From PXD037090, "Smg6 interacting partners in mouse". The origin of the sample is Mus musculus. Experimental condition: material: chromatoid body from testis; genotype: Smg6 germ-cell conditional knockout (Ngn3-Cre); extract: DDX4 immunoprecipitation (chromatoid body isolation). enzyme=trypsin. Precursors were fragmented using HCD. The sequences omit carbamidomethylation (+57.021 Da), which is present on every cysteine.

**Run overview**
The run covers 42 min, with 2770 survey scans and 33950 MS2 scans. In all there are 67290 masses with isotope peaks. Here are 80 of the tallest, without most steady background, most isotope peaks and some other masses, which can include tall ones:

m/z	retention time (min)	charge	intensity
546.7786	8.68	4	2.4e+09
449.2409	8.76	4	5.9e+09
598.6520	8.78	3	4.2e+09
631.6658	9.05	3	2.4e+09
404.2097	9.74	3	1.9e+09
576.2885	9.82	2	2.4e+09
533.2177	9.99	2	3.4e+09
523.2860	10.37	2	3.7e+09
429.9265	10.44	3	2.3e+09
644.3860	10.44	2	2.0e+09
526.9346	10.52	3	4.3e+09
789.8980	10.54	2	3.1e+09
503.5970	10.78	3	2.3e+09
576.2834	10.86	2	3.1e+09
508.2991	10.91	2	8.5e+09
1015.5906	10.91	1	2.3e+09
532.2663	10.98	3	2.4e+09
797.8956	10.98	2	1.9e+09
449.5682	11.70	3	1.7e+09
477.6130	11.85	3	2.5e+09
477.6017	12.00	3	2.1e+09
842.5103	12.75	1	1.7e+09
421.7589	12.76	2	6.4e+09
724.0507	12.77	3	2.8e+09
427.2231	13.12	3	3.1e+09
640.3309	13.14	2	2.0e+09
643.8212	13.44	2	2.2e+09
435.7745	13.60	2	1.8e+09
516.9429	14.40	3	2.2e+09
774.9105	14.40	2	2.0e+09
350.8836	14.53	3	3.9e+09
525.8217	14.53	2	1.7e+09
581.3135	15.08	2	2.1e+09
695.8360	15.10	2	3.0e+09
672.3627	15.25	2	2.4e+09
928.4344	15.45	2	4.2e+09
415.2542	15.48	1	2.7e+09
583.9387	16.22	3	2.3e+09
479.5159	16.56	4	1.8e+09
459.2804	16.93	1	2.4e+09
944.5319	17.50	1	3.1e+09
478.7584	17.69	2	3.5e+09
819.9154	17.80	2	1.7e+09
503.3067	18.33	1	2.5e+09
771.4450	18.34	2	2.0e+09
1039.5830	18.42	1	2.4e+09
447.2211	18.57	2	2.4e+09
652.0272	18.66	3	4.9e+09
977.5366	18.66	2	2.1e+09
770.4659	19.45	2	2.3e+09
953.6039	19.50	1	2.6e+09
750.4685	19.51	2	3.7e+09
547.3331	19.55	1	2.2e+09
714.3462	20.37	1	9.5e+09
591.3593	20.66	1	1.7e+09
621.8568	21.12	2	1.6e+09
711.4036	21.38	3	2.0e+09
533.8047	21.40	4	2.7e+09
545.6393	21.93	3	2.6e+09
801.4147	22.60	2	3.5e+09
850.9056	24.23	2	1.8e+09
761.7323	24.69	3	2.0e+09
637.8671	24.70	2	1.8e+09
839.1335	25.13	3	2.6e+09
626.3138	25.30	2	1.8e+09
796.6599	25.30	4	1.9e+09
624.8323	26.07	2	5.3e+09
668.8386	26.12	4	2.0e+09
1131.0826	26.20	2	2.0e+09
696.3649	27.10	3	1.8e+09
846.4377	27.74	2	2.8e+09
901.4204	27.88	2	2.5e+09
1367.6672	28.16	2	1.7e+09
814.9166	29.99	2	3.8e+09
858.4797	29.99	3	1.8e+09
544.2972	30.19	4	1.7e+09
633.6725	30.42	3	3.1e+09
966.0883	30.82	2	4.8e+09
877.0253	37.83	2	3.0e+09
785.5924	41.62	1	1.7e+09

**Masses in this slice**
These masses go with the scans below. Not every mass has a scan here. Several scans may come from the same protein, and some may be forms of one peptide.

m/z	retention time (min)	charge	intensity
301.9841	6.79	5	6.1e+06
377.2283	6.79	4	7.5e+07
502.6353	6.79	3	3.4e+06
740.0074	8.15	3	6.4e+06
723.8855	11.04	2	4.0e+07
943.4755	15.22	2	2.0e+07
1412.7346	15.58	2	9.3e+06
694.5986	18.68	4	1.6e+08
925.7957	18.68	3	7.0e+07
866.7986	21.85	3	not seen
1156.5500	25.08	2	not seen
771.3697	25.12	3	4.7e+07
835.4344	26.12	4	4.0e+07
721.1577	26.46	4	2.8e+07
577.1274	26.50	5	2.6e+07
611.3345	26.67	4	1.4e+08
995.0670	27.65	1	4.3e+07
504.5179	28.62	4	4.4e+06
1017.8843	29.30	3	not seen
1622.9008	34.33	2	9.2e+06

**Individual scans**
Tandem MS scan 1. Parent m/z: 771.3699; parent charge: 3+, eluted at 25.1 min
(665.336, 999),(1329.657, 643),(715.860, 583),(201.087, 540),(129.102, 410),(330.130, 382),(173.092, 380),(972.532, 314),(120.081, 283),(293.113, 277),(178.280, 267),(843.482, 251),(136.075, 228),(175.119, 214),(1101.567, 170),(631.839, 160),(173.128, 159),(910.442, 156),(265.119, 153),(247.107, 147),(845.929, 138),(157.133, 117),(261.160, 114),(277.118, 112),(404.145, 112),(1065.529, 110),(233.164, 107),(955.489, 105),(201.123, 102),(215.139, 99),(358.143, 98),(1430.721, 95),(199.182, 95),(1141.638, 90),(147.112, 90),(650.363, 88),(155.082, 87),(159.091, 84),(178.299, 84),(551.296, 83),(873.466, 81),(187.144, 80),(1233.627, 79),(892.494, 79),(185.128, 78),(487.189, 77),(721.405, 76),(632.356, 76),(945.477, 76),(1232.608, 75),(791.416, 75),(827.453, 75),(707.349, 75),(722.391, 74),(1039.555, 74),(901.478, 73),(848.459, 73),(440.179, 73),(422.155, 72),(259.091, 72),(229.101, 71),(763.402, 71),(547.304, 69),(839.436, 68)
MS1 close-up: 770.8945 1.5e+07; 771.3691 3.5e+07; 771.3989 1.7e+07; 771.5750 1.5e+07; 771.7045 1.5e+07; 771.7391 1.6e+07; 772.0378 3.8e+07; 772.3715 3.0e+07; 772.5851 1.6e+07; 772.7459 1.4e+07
Match: AEEYEFLTPMEEAPKGMLAR
Reliability: very high
Source protein: Rho GDP-dissociation inhibitor 1 (Arhgdia, Q99PT1)
Ion assignments: 175.119: y1 | 547.304: y5 | 843.482: y8 | 972.532: y9 | 1101.567: y10 | 551.296: y10 2+ | 1232.608: y11 | 1329.657: y12 | 665.336: y12 2+ | 1430.721: y13 | 715.860: y13 2+ | 845.929: y15 2+ | 910.442: y16 2+ | 201.087: b2 | 330.130: b3 | 955.489: y9-NH3 | 707.349: y13-NH3 2+ | 763.402: y14-H2O 2+ | 173.092: a2 | 157.133: LA-CO internal | 185.128: LA internal | 187.144: LT-CO internal | 215.139: LT internal | 229.101: PM internal | 233.164: FL-CO internal | 259.091: EE internal | 261.160: FL internal | 265.119: EY-CO internal | 277.118: EF internal | 293.113: EY internal | 358.143: PME internal | 404.145: EEY-H2O internal | 422.155: EEY internal | 440.179: YEF internal | 487.189: PMEE internal | 120.081: imm F | 136.075: imm Y

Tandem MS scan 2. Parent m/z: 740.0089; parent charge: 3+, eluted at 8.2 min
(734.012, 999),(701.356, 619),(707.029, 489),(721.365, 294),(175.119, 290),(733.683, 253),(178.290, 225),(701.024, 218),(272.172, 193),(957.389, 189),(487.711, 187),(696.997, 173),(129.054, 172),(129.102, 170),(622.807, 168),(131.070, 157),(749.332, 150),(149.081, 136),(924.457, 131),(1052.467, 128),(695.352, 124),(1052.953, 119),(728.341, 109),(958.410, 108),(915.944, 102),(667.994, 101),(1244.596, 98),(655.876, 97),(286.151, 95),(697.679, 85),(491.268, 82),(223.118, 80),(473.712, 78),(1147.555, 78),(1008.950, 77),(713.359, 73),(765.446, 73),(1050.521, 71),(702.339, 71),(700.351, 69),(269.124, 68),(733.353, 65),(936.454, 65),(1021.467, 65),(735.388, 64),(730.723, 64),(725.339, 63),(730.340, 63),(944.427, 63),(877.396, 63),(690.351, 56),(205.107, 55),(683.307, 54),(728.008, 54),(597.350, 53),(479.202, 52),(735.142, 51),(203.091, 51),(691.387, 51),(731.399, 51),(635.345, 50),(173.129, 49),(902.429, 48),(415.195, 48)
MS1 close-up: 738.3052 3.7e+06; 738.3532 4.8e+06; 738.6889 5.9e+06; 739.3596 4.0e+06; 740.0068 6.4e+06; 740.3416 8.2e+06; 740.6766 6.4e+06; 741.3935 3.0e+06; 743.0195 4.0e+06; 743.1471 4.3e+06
Match: ERERECNPPNSQPASYQR
Reliability: high
Source protein: Peptidyl-prolyl cis-trans isomerase G (Ppig, A2AR02)
Ion assignments: 175.119: y1 | 721.365: y6 | 936.454: y8 | 1147.555: y10 | 1244.596: y11 | 622.807: y11 2+ | 696.997: y17 3+ | 286.151: b2 | 415.195: b3 | 487.711: b7 2+ | 749.332: b12 2+ | 269.124: b2-NH3 | 683.307: b5-NH3 | 957.389: b7-NH3 | 479.202: b7-NH3 2+ | 734.012: precursor-H2O 3+

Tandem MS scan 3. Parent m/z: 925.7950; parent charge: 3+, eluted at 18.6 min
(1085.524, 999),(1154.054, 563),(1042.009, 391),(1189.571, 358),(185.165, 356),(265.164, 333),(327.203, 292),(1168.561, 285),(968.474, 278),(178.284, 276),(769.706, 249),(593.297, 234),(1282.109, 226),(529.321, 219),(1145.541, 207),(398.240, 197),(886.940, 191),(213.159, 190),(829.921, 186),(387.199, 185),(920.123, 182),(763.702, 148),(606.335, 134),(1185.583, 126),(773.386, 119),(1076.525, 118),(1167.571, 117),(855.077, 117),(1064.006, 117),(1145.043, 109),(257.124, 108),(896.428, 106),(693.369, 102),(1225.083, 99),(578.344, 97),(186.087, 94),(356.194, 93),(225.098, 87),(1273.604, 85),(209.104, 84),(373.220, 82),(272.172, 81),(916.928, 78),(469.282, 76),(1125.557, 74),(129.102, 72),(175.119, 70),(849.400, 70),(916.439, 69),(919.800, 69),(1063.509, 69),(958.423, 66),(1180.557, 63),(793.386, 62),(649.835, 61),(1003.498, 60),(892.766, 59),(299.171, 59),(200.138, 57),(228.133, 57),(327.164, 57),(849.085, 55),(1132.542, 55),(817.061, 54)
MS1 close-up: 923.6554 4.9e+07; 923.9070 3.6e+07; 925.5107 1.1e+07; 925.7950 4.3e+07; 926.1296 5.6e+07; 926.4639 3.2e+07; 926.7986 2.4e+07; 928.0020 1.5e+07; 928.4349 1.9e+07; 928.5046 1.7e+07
Match: VINAAHSFYNGTTTLPISDEDRTPR
Reliability: very high
Source protein: GMP synthase [glutamine-hydrolyzing] (Gmps, Q3THK7)
Ion assignments: 175.119: y1 | 272.172: y2 | 373.220: y3 | 529.321: y4 | 265.164: y4 2+ | 773.386: y6 | 387.199: y6 2+ | 1185.583: y10 | 593.297: y10 2+ | 649.835: y11 2+ | 829.921: y15 2+ | 886.940: y16 2+ | 968.474: y17 2+ | 1042.009: y18 2+ | 1085.524: y19 2+ | 1154.054: y20 2+ | 1189.571: y21 2+ | 1225.083: y22 2+ | 817.061: y22 3+ | 1282.109: y23 2+ | 855.077: y23 3+ | 892.766: y24 3+ | 213.159: b2 | 327.203: b3 | 398.240: b4 | 469.282: b5 | 606.335: b6 | 693.369: b7 | 1003.498: b9 | 356.194: y3-NH3 | 958.423: y8-NH3 | 1167.571: y10-H2O | 1168.561: y10-NH3 | 1076.525: y19-H2O 2+ | 1145.043: y20-H2O 2+ | 1145.541: y20-NH3 2+ | 1180.557: y21-H2O 2+ | 1273.604: y23-NH3 2+ | 185.165: a2 | 578.344: a6 | 919.800: precursor-H2O 3+ | 920.123: precursor-NH3 3+ | 186.087: NA internal | 200.138: IN-CO internal | 209.104: AH internal | 225.098: HS internal | 228.133: IN internal | 257.124: NAA internal | 299.171: INA internal

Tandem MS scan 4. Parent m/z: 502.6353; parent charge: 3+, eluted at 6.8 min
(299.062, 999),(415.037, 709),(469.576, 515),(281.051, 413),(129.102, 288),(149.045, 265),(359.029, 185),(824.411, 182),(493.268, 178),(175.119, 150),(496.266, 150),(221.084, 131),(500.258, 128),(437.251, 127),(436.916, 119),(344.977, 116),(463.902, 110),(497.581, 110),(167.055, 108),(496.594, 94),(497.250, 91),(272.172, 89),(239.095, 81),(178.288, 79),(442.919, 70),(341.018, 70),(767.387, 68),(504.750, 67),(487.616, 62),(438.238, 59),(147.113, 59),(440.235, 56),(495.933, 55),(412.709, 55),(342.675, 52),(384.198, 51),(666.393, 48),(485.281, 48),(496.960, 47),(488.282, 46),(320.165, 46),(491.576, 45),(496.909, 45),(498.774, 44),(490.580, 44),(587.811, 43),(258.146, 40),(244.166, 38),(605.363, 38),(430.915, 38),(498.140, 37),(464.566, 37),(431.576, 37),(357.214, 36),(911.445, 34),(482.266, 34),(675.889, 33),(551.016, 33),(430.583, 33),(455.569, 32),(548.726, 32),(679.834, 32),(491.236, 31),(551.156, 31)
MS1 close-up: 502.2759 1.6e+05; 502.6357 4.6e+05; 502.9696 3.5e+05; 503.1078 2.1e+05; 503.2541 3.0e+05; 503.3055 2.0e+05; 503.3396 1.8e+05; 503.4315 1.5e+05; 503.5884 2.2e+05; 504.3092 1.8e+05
Match: KKNPAPTIDIRPR
Reliability: high
Source protein: Isoform 2S of Gamma-aminobutyric acid receptor subunit gamma-2 (Gabrg2, P22723-2)
Ion assignments: 175.119: y1 | 272.172: y2 | 129.102: b2 2+ | 666.393: b12 2+ | 496.960: precursor-NH3 3+

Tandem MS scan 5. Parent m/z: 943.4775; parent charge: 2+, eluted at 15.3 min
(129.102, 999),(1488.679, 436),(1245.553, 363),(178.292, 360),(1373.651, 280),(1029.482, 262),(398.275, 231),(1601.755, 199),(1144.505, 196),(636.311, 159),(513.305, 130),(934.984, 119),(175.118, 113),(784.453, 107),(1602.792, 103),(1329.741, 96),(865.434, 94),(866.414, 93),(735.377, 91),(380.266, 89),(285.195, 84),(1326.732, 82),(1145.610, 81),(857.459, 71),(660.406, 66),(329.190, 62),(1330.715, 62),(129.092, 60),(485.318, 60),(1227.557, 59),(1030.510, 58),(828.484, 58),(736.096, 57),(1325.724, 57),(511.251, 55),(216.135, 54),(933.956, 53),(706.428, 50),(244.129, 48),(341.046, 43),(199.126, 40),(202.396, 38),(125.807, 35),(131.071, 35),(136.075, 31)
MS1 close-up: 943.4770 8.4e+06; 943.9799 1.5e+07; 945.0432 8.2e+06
Match: GVKIDKTDYMVGSYGPR
Reliability: very high
Source protein: Rho GDP-dissociation inhibitor 1 (Arhgdia, Q99PT1)
Ion assignments: 175.118: y1 | 329.190: y3 | 636.311: y6 | 735.377: y7 | 866.414: y8 | 1029.482: y9 | 1144.505: y10 | 1245.553: y11 | 1373.651: y12 | 1488.679: y13 | 1601.755: y14 | 865.434: y15 2+ | 285.195: b3 | 398.275: b4 | 513.305: b5 | 857.459: b8 | 1227.557: y11-H2O | 380.266: b4-H2O | 129.102: a2 | 216.135: DK-CO internal | 244.129: DK internal | 136.075: imm Y

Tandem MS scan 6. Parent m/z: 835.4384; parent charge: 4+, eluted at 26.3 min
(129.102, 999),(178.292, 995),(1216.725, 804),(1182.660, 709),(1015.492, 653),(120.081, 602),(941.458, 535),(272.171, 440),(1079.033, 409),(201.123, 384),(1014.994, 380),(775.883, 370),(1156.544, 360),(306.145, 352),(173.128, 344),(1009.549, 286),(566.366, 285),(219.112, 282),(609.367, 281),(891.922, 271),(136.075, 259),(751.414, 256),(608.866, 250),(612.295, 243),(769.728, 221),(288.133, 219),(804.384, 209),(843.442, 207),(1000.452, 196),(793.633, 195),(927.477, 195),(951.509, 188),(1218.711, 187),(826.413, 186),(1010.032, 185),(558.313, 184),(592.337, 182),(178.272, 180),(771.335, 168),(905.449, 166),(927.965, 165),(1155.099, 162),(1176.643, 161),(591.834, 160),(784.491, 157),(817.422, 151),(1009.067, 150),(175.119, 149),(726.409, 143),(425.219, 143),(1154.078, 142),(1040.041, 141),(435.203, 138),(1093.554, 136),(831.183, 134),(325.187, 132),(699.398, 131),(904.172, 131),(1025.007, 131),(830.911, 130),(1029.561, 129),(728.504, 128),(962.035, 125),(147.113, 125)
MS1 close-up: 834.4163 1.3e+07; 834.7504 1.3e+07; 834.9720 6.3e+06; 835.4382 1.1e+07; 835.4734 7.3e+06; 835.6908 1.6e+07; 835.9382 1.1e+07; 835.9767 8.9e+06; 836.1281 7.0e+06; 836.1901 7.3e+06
Match: ASEPAGGPRREDIVDTMVFKPSDVLLVHFR
Reliability: high
Source protein: Ataxin-2-like protein (Atxn2l, Q7TQH0)
Ion assignments: 175.119: y1 | 558.313: y4 | 784.491: y6 | 1182.660: y10 | 591.834: y10 2+ | 612.295: b12 2+ | 775.883: b15 2+ | 826.413: b16 2+ | 891.922: b17 2+ | 941.458: b18 2+ | 1014.994: b19 2+ | 1079.033: b20 2+ | 831.183: precursor-NH3 4+ | 120.081: imm F | 592.337: y10 2+ M+1 | 1015.492: b19 2+ M+1

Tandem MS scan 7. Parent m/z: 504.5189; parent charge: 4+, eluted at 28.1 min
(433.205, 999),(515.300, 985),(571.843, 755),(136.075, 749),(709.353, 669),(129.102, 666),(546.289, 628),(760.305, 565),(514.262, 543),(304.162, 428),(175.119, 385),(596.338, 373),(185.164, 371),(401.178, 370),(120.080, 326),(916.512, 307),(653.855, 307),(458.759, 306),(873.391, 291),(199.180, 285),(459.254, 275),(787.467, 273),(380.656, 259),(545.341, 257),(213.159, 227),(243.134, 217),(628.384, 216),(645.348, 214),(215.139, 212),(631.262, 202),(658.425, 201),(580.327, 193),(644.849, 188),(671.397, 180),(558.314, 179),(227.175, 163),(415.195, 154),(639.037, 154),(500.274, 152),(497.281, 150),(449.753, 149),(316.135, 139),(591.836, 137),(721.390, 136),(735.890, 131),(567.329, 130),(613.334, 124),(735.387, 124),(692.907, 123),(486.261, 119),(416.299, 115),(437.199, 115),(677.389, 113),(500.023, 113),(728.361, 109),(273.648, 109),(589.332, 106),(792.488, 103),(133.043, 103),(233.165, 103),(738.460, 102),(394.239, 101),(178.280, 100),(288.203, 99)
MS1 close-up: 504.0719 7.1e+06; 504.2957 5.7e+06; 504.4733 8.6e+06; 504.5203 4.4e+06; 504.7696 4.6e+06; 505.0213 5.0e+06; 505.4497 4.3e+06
Match: CNRAEELLLEEIEKLR
Reliability: very high
Source protein: Dynein regulatory complex protein 9 (Iqcg, Q80W32)
Ion assignments: 175.119: y1 | 288.203: y2 | 416.299: y3 | 545.341: y4 | 658.425: y5 | 787.467: y6 | 394.239: y6 2+ | 916.512: y7 | 458.759: y7 2+ | 515.300: y8 2+ | 571.843: y9 2+ | 628.384: y10 2+ | 692.907: y11 2+ | 631.262: b5 | 316.135: b5 2+ | 760.305: b6 | 380.656: b6 2+ | 873.391: b7 | 437.199: b7 2+ | 449.753: y7-H2O 2+ | 133.043: a1 | 500.023: precursor-H2O 4+ | 500.274: EIEK internal

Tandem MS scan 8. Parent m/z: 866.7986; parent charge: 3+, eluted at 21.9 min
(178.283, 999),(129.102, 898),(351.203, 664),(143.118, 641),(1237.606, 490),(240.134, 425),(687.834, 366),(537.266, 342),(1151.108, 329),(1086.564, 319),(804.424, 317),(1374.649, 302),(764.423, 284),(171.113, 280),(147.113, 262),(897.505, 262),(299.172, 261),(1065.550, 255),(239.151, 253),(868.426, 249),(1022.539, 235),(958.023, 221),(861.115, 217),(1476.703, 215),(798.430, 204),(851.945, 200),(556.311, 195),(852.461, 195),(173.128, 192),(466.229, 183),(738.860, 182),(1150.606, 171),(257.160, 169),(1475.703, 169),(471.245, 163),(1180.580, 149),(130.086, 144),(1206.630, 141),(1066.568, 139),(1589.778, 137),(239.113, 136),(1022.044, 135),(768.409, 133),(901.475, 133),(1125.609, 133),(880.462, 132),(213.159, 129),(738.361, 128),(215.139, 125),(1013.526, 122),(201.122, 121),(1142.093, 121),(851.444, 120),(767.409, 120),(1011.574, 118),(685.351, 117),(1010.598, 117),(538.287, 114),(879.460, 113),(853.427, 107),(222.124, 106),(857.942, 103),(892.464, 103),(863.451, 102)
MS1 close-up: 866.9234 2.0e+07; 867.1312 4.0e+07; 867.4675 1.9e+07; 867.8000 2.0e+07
Match: GLQKEEIVLLTHGDSVDKVADGFK
Reliability: very high
Source protein: GMP synthase [glutamine-hydrolyzing] (Gmps, Q3THK7)
Ion assignments: 147.113: y1 | 351.203: y3 | 466.229: y4 | 537.266: y5 | 764.423: y7 | 879.460: y8 | 1065.550: y10 | 1180.580: y11 | 1237.606: y12 | 1374.649: y13 | 687.834: y13 2+ | 1475.703: y14 | 738.361: y14 2+ | 851.444: y16 2+ | 1022.044: y19 2+ | 1086.564: y20 2+ | 1150.606: y21 2+ | 171.113: b2 | 299.172: b3 | 556.311: b5 | 685.351: b6 | 798.430: b7 | 897.505: b8 | 1010.598: b9 | 767.409: b14 2+ | 129.102: y1-H2O | 130.086: y1-NH3 | 892.464: y17-NH3 2+ | 1013.526: y19-NH3 2+ | 1142.093: y21-NH3 2+ | 880.462: b8-NH3 | 851.945: b16-NH3 2+ | 1022.539: b19-H2O 2+ | 143.118: a2 | 861.115: precursor-NH3 3+ | 213.159: IV internal | 215.139: LT internal | 239.113: TH internal | 257.160: QK internal | 471.245: EEIV internal | 738.860: y14 2+ M+1 | 1151.108: y21 2+ M+1 | 1476.703: y14 M+1

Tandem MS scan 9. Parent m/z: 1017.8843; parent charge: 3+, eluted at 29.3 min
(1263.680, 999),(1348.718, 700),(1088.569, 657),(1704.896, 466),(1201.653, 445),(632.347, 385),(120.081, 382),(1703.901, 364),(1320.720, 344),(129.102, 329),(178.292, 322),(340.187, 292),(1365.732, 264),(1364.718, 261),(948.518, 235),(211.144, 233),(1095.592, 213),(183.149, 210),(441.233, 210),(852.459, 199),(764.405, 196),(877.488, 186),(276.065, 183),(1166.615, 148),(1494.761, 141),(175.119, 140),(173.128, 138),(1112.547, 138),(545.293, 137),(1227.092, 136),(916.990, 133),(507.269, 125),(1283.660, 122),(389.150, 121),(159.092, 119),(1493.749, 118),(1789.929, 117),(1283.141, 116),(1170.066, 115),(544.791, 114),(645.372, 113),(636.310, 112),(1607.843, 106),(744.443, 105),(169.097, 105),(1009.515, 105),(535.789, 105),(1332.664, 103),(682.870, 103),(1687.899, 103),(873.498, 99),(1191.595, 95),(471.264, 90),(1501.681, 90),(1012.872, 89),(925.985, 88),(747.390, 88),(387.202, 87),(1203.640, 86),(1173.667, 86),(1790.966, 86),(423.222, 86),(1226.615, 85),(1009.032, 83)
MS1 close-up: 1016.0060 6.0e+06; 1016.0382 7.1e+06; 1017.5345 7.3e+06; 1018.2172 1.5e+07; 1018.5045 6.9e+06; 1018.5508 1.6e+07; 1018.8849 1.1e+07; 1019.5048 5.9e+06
Match: VRELFVQSEIFPLETPAFAIKEQGFR
Reliability: very high
Source protein: GMP synthase [glutamine-hydrolyzing] (Gmps, Q3THK7)
Ion assignments: 175.119: y1 | 507.269: y4 | 636.310: y5 | 764.405: y6 | 877.488: y7 | 948.518: y8 | 1095.592: y9 | 1166.615: y10 | 1263.680: y11 | 632.347: y11 2+ | 1364.718: y12 | 682.870: y12 2+ | 1493.749: y13 | 747.390: y13 2+ | 1703.901: y15 | 852.459: y15 2+ | 925.985: y16 2+ | 645.372: b5 | 744.443: b6 | 1088.569: b9 | 544.791: b9 2+ | 1201.653: b10 | 1348.718: b11 | 1687.899: b14 | 1365.732: b24 2+ | 916.990: y16-H2O 2+ | 120.081: b2-NH3 2+ | 471.264: b8-H2O 2+ | 535.789: b9-H2O 2+ | 1173.667: a10 | 1320.720: a11 | 169.097: PA internal | 183.149: PL-CO internal | 211.144: PL internal | 340.187: PLE internal | 387.202: PAFA internal | 441.233: PLET internal | 545.293: b9 2+ M+1 | 1494.761: y13 M+1 | 1704.896: y15 M+1

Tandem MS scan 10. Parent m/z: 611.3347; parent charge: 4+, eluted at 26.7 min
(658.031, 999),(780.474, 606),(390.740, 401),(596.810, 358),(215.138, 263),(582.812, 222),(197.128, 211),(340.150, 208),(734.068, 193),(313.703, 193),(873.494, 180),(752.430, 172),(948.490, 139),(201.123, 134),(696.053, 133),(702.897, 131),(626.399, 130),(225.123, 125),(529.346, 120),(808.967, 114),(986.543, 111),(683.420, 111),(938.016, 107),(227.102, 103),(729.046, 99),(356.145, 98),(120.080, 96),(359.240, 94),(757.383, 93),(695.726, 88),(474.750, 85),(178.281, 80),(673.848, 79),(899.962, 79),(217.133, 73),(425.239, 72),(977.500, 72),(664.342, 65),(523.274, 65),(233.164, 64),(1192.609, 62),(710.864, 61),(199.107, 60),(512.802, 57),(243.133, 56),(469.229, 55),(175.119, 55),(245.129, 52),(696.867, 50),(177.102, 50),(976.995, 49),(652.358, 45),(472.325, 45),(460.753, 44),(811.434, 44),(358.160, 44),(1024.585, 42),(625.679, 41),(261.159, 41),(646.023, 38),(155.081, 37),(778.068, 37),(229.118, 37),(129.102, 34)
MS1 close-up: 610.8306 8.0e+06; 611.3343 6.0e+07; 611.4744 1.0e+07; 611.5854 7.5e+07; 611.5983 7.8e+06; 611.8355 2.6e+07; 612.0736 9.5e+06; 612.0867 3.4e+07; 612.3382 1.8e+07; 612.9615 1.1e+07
Match: ELDLPEELVSRHPFPGPGLAIR
Reliability: very high
Source protein: GMP synthase [glutamine-hydrolyzing] (Gmps, Q3THK7)
Ion assignments: 175.119: y1 | 359.240: y3 | 472.325: y4 | 529.346: y5 | 626.399: y6 | 313.703: y6 2+ | 683.420: y7 | 780.474: y8 | 390.740: y8 2+ | 1024.585: y10 | 512.802: y10 2+ | 702.897: y13 2+ | 752.430: y14 2+ | 808.967: y15 2+ | 873.494: y16 2+ | 938.016: y17 2+ | 625.679: y17 3+ | 986.543: y18 2+ | 658.031: y18 3+ | 695.726: y19 3+ | 734.068: y20 3+ | 243.133: b2 | 358.160: b3 | 225.123: b2-H2O | 340.150: b3-H2O | 899.962: b16-H2O 2+ | 948.490: b17-H2O 2+ | 976.995: b18-H2O 2+ | 215.138: a2 | 155.081: PG internal | 199.107: PE-CO internal | 201.123: LD-CO internal | 217.133: PF-CO internal | 227.102: PE internal | 229.118: LD internal | 245.129: PF internal | 356.145: PEE internal | 469.229: LPEE internal | 120.080: imm F | 977.500: b18-H2O 2+ M+1

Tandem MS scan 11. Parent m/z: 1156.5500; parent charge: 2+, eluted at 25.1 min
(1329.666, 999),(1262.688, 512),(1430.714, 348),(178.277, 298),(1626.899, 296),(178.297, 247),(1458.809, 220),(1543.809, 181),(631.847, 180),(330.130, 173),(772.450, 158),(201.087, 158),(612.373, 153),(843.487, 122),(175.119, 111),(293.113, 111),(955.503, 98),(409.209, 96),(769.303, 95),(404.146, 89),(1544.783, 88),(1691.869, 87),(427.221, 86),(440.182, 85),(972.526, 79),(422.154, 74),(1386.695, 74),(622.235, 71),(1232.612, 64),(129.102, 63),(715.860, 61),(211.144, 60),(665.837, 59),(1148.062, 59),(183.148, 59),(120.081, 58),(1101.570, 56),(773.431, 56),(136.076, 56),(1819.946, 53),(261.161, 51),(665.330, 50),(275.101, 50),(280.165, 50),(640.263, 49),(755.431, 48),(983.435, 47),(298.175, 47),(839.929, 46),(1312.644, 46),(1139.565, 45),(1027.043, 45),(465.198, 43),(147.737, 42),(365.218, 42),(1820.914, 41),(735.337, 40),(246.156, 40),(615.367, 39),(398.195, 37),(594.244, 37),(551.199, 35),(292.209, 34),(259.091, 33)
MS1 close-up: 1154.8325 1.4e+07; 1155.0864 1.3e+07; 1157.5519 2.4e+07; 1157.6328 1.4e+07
The same neutral mass as scan 1, at another charge and at about the same time. Shared peaks include that scan's y8, y9, y10, y11, y12, y12 2+, y13 and y13 2+.
Match: AEEYEFLTPMEEAPKGMLAR
Reliability: very high
Source protein: Rho GDP-dissociation inhibitor 1 (Arhgdia, Q99PT1)
Ion assignments: 175.119: y1 | 246.156: y2 | 772.450: y7 | 843.487: y8 | 972.526: y9 | 1101.570: y10 | 1232.612: y11 | 1329.666: y12 | 665.330: y12 2+ | 1430.714: y13 | 715.860: y13 2+ | 1543.809: y14 | 201.087: b2 | 330.130: b3 | 622.235: b5 | 769.303: b6 | 983.435: b8 | 955.503: y9-NH3 | 1312.644: y12-NH3 | 594.244: a5 | 259.091: EE internal | 261.161: FL internal | 275.101: EY-H2O internal | 293.113: EY internal | 404.146: EEY-H2O internal | 422.154: EEY internal | 440.182: YEF internal | 551.199: EEYE internal | 120.081: imm F | 136.076: imm Y | 665.837: y12 2+ M+1

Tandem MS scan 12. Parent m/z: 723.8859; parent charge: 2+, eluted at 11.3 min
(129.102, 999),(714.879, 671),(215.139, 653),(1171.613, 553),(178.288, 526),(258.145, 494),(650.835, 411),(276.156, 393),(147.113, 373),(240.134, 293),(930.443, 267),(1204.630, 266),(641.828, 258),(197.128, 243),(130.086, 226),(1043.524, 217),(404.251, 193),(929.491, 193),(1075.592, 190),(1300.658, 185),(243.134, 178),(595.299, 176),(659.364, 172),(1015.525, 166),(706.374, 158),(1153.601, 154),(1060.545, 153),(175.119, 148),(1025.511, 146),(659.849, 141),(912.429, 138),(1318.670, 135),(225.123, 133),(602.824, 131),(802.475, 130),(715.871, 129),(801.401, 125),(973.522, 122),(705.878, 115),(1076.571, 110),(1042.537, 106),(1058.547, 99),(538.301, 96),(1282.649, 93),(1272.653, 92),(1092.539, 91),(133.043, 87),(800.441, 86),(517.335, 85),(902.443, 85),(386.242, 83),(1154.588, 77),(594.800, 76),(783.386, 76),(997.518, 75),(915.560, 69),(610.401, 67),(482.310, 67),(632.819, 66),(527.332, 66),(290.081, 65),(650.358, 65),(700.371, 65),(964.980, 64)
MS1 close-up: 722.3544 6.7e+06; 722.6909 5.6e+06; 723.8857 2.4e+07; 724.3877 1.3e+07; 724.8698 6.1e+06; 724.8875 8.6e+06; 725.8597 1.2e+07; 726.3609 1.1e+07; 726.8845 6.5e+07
Match: ELECIREIKEK
Reliability: very high
Source protein: GMP synthase [glutamine-hydrolyzing] (Gmps, Q3THK7)
Ion assignments: 147.113: y1 | 276.156: y2 | 404.251: y3 | 517.335: y4 | 802.475: y6 | 915.560: y7 | 1075.592: y8 | 538.301: y8 2+ | 1204.630: y9 | 602.824: y9 2+ | 659.364: y10 2+ | 243.134: b2 | 801.401: b6 | 930.443: b7 | 1043.524: b8 | 1171.613: b9 | 1300.658: b10 | 650.835: b10 2+ | 129.102: y1-H2O | 130.086: y1-NH3 | 258.145: y2-H2O | 386.242: y3-H2O | 650.358: y10-H2O 2+ | 225.123: b2-H2O | 783.386: b6-H2O | 912.429: b7-H2O | 1025.511: b8-H2O | 1153.601: b9-H2O | 1154.588: b9-NH3 | 1282.649: b10-H2O | 641.828: b10-H2O 2+ | 215.139: a2 | 902.443: a7 | 1015.525: a8 | 714.879: precursor-H2O 2+ | 290.081: EC internal | 527.332: REIK internal | 133.043: imm C(cam)

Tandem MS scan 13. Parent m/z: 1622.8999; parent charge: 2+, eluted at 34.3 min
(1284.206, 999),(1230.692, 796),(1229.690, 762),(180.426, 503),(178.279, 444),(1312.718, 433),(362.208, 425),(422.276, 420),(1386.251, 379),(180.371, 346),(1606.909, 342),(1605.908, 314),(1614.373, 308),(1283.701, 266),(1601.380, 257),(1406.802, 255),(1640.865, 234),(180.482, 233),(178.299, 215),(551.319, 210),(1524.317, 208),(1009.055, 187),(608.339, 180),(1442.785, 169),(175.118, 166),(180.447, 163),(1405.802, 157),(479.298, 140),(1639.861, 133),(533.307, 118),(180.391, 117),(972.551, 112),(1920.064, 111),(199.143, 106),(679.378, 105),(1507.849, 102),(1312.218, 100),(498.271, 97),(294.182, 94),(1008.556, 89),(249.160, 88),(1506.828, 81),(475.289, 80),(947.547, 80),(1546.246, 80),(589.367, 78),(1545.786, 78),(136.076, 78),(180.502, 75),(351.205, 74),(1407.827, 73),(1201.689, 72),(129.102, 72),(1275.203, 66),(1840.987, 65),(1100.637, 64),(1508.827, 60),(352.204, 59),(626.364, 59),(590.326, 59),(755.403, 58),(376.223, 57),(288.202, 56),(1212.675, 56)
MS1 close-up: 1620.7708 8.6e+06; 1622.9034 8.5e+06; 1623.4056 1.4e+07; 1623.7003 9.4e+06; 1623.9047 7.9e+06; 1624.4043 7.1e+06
Match: VVYIFGPPVKEPPTDVTPTFLTTGVLSTLR
Reliability: very high
Source protein: GMP synthase [glutamine-hydrolyzing] (Gmps, Q3THK7)
Ion assignments: 175.118: y1 | 288.202: y2 | 589.367: y5 | 947.547: y9 | 1405.802: y13 | 1506.828: y14 | 1605.908: y15 | 1008.556: y19 2+ | 1283.701: y24 2+ | 1312.218: y25 2+ | 199.143: b2 | 362.208: b3 | 475.289: b4 | 679.378: b6 | 972.551: b9 | 1100.637: b10 | 1229.690: b11 | 1639.861: b15 | 1275.203: y24-NH3 2+ | 1212.675: b11-NH3 | 1201.689: a11 | 1614.373: precursor-NH3 2+ | 294.182: PPV internal | 376.223: VYI internal | 422.276: PPVK internal | 551.319: PPVKE internal | 136.076: imm Y | 1009.055: y19 2+ M+1 | 1230.692: b11 M+1 | 1406.802: y13 M+1 | 1606.909: y15 M+1 | 1640.865: b15 M+1

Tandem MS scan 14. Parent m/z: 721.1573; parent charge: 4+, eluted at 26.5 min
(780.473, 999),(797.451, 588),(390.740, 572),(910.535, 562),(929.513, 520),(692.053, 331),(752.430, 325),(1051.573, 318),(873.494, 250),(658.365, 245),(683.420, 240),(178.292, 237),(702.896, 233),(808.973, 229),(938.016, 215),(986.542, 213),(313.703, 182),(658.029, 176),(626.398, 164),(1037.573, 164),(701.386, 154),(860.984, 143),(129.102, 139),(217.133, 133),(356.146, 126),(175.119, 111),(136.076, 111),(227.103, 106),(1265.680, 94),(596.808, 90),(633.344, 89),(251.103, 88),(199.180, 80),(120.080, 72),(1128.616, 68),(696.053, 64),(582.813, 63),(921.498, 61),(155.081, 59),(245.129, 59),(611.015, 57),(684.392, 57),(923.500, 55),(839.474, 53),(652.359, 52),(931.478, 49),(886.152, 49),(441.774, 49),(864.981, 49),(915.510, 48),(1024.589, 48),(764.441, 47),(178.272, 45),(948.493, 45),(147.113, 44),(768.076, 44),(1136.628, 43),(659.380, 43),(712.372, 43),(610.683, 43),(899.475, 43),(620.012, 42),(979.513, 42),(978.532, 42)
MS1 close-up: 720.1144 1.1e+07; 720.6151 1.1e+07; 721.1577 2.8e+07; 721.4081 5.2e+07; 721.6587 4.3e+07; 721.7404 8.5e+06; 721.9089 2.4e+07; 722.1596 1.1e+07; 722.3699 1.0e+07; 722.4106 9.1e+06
Relative to scan 10, the neutral mass is about 439.29 Da heavier. The peaks in common include that scan's y10, y13 2+, y14 2+, y15 2+, y16 2+, y17 2+, y18 2+ and y18 3+. Shifted by that mass: scan 10's b3 to 797.451 (b7 here).
Match: ILGRELDLPEELVSRHPFPGPGLAIR
Reliability: very high
Source protein: GMP synthase [glutamine-hydrolyzing] (Gmps, Q3THK7)
Ion assignments: 175.119: y1 | 626.398: y6 | 313.703: y6 2+ | 683.420: y7 | 780.473: y8 | 390.740: y8 2+ | 1024.589: y10 | 659.380: y12 2+ | 702.896: y13 2+ | 752.430: y14 2+ | 808.973: y15 2+ | 873.494: y16 2+ | 938.016: y17 2+ | 986.542: y18 2+ | 658.029: y18 3+ | 797.451: b7 | 910.535: b8 | 1136.628: b10 | 1265.680: b11 | 633.344: b11 2+ | 860.984: b15 2+ | 929.513: b16 2+ | 620.012: b16 3+ | 652.359: b17 3+ | 1051.573: b18 2+ | 701.386: b18 3+ | 1128.616: b20 2+ | 864.981: y16-NH3 2+ | 199.180: a2 | 155.081: PG internal | 217.133: PF-CO internal | 227.103: PE internal | 245.129: PF internal | 356.146: PEE internal | 120.080: imm F | 658.365: y18 3+ M+1

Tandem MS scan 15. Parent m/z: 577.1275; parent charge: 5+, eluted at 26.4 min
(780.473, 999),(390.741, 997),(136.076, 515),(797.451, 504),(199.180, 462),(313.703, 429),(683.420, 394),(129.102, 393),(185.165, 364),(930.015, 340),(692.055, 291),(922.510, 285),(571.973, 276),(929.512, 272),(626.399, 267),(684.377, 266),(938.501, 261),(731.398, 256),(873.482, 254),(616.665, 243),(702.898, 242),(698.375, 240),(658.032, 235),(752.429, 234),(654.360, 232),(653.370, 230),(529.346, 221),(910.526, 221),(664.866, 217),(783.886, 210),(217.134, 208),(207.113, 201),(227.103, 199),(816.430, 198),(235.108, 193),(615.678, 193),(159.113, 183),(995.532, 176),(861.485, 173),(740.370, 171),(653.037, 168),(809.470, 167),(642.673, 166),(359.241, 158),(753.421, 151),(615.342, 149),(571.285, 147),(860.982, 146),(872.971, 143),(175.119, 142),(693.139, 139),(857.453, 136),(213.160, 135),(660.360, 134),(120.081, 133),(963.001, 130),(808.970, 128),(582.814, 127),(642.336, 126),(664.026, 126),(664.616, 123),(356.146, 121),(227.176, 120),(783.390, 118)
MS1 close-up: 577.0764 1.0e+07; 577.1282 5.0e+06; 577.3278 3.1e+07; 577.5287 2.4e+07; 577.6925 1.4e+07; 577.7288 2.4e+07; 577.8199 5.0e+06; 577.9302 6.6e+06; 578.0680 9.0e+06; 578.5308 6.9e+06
The same neutral mass as scan 14, at another charge and at about the same time. Recurring here: that scan's y6 2+, y7, y8, y8 2+, y13 2+, y14 2+, y15 2+ and y18 3+.
Match: ILGRELDLPEELVSRHPFPGPGLAIR
Reliability: very high
Source protein: GMP synthase [glutamine-hydrolyzing] (Gmps, Q3THK7)
Ion assignments: 175.119: y1 | 359.241: y3 | 529.346: y5 | 626.399: y6 | 313.703: y6 2+ | 683.420: y7 | 780.473: y8 | 390.741: y8 2+ | 702.898: y13 2+ | 752.429: y14 2+ | 808.970: y15 2+ | 658.032: y18 3+ | 227.176: b2 | 797.451: b7 | 860.982: b15 2+ | 929.512: b16 2+ | 199.180: a2 | 185.165: LV-CO internal | 213.160: LV internal | 227.103: PE internal | 356.146: PEE internal | 120.081: imm F | 809.470: y15 2+ M+1 | 861.485: b15 2+ M+1 | 930.015: b16 2+ M+1

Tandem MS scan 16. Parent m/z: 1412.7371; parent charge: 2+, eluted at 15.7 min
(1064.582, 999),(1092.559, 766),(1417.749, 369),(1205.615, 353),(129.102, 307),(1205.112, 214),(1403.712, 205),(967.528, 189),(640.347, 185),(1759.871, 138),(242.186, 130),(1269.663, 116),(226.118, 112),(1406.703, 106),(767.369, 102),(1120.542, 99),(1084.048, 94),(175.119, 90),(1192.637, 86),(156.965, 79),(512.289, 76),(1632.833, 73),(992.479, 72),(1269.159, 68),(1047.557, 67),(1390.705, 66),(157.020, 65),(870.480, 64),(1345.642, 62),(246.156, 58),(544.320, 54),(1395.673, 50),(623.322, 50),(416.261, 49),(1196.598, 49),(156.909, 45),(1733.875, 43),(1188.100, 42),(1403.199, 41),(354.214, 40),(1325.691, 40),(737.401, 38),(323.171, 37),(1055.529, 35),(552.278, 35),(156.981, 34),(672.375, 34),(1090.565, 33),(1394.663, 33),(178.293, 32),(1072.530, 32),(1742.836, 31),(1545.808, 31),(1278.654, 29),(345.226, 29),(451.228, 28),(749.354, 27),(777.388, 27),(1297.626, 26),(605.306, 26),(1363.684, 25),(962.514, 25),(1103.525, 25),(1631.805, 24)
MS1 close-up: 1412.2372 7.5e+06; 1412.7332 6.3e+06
Match: [+43.0058]-MLKPQPPQQTSQPQQPPPTQQAVAR
Reliability: moderate
Not ruled out: MLK[+43.0058]PQPPQQTSQPQQPPPTQQAVAR (very low)
These differ only in where the modification sits.
Source protein: Ataxin-2-like protein (Atxn2l, Q7TQH0), if the peptide is right
Ion assignments for the first candidate: 175.119: y1 | 246.156: y2 | 345.226: y3 | 416.261: y4 | 544.320: y5 | 672.375: y6 | 870.480: y8 | 967.528: y9 | 1064.582: y10 | 1417.749: y13 | 1545.808: y14 | 1733.875: y16 | 1092.559: y20 2+ | 1269.159: y23 2+ | 1632.833: b14 | 1205.112: b21 2+ | 1325.691: b24 2+ | 1047.557: y10-NH3 | 1084.048: y20-NH3 2+ | 623.322: b5-H2O | 1742.836: b15-H2O | 1196.598: b21-NH3 2+ | 1403.712: precursor-H2O 2+ | 226.118: PQ internal | 242.186: LK internal | 323.171: PQP internal | 354.214: KPQ internal | 451.228: QPPQ internal | 552.278: PPQQT internal | 1205.615: b21 2+ M+1 | 1269.663: y23 2+ M+1

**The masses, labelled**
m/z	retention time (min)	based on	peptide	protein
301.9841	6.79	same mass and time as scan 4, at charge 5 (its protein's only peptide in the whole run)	KKNPAPTIDIRPR	Gabrg2 (rests on one peptide)
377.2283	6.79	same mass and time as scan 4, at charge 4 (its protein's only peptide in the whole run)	KKNPAPTIDIRPR	Gabrg2 (rests on one peptide)
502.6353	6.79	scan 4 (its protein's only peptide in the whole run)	KKNPAPTIDIRPR	Gabrg2 (rests on one peptide)
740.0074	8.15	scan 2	ERERECNPPNSQPASYQR	Ppig
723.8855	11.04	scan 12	ELECIREIKEK	Gmps
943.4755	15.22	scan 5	GVKIDKTDYMVGSYGPR	Arhgdia
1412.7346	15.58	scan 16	[+43.0058]-MLKPQPPQQTSQPQQPPPTQQAVAR (uncertain)	Atxn2l, if the peptide is right
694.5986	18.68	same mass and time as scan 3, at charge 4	VINAAHSFYNGTTTLPISDEDRTPR	Gmps
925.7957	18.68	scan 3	VINAAHSFYNGTTTLPISDEDRTPR	Gmps
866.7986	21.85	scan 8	GLQKEEIVLLTHGDSVDKVADGFK	Gmps
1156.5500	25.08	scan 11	AEEYEFLTPMEEAPKGMLAR	Arhgdia
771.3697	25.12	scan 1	AEEYEFLTPMEEAPKGMLAR	Arhgdia
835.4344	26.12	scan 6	ASEPAGGPRREDIVDTMVFKPSDVLLVHFR	Atxn2l
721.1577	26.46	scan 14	ILGRELDLPEELVSRHPFPGPGLAIR	Gmps
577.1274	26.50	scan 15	ILGRELDLPEELVSRHPFPGPGLAIR	Gmps
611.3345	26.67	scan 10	ELDLPEELVSRHPFPGPGLAIR	Gmps
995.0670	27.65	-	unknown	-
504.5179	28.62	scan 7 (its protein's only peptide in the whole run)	CNRAEELLLEEIEKLR	Iqcg (rests on one peptide)
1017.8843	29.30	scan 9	VRELFVQSEIFPLETPAFAIKEQGFR	Gmps
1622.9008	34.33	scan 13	VVYIFGPPVKEPPTDVTPTFLTTGVLSTLR	Gmps

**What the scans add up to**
- Scans 1, 5 and 11: 2 peptides of Rho GDP-dissociation inhibitor 1 (Arhgdia, Q99PT1). These scans cover residues 136-172 of its 204 residues.
- Scans 3, 8, 9, 10, 12, 13, 14 and 15: 7 peptides of GMP synthase [glutamine-hydrolyzing] (Gmps, Q3THK7). These scans cover residues 45-70, 142-165, 223-233, 296-320, 421-446 and 560-589 of its 693 residues.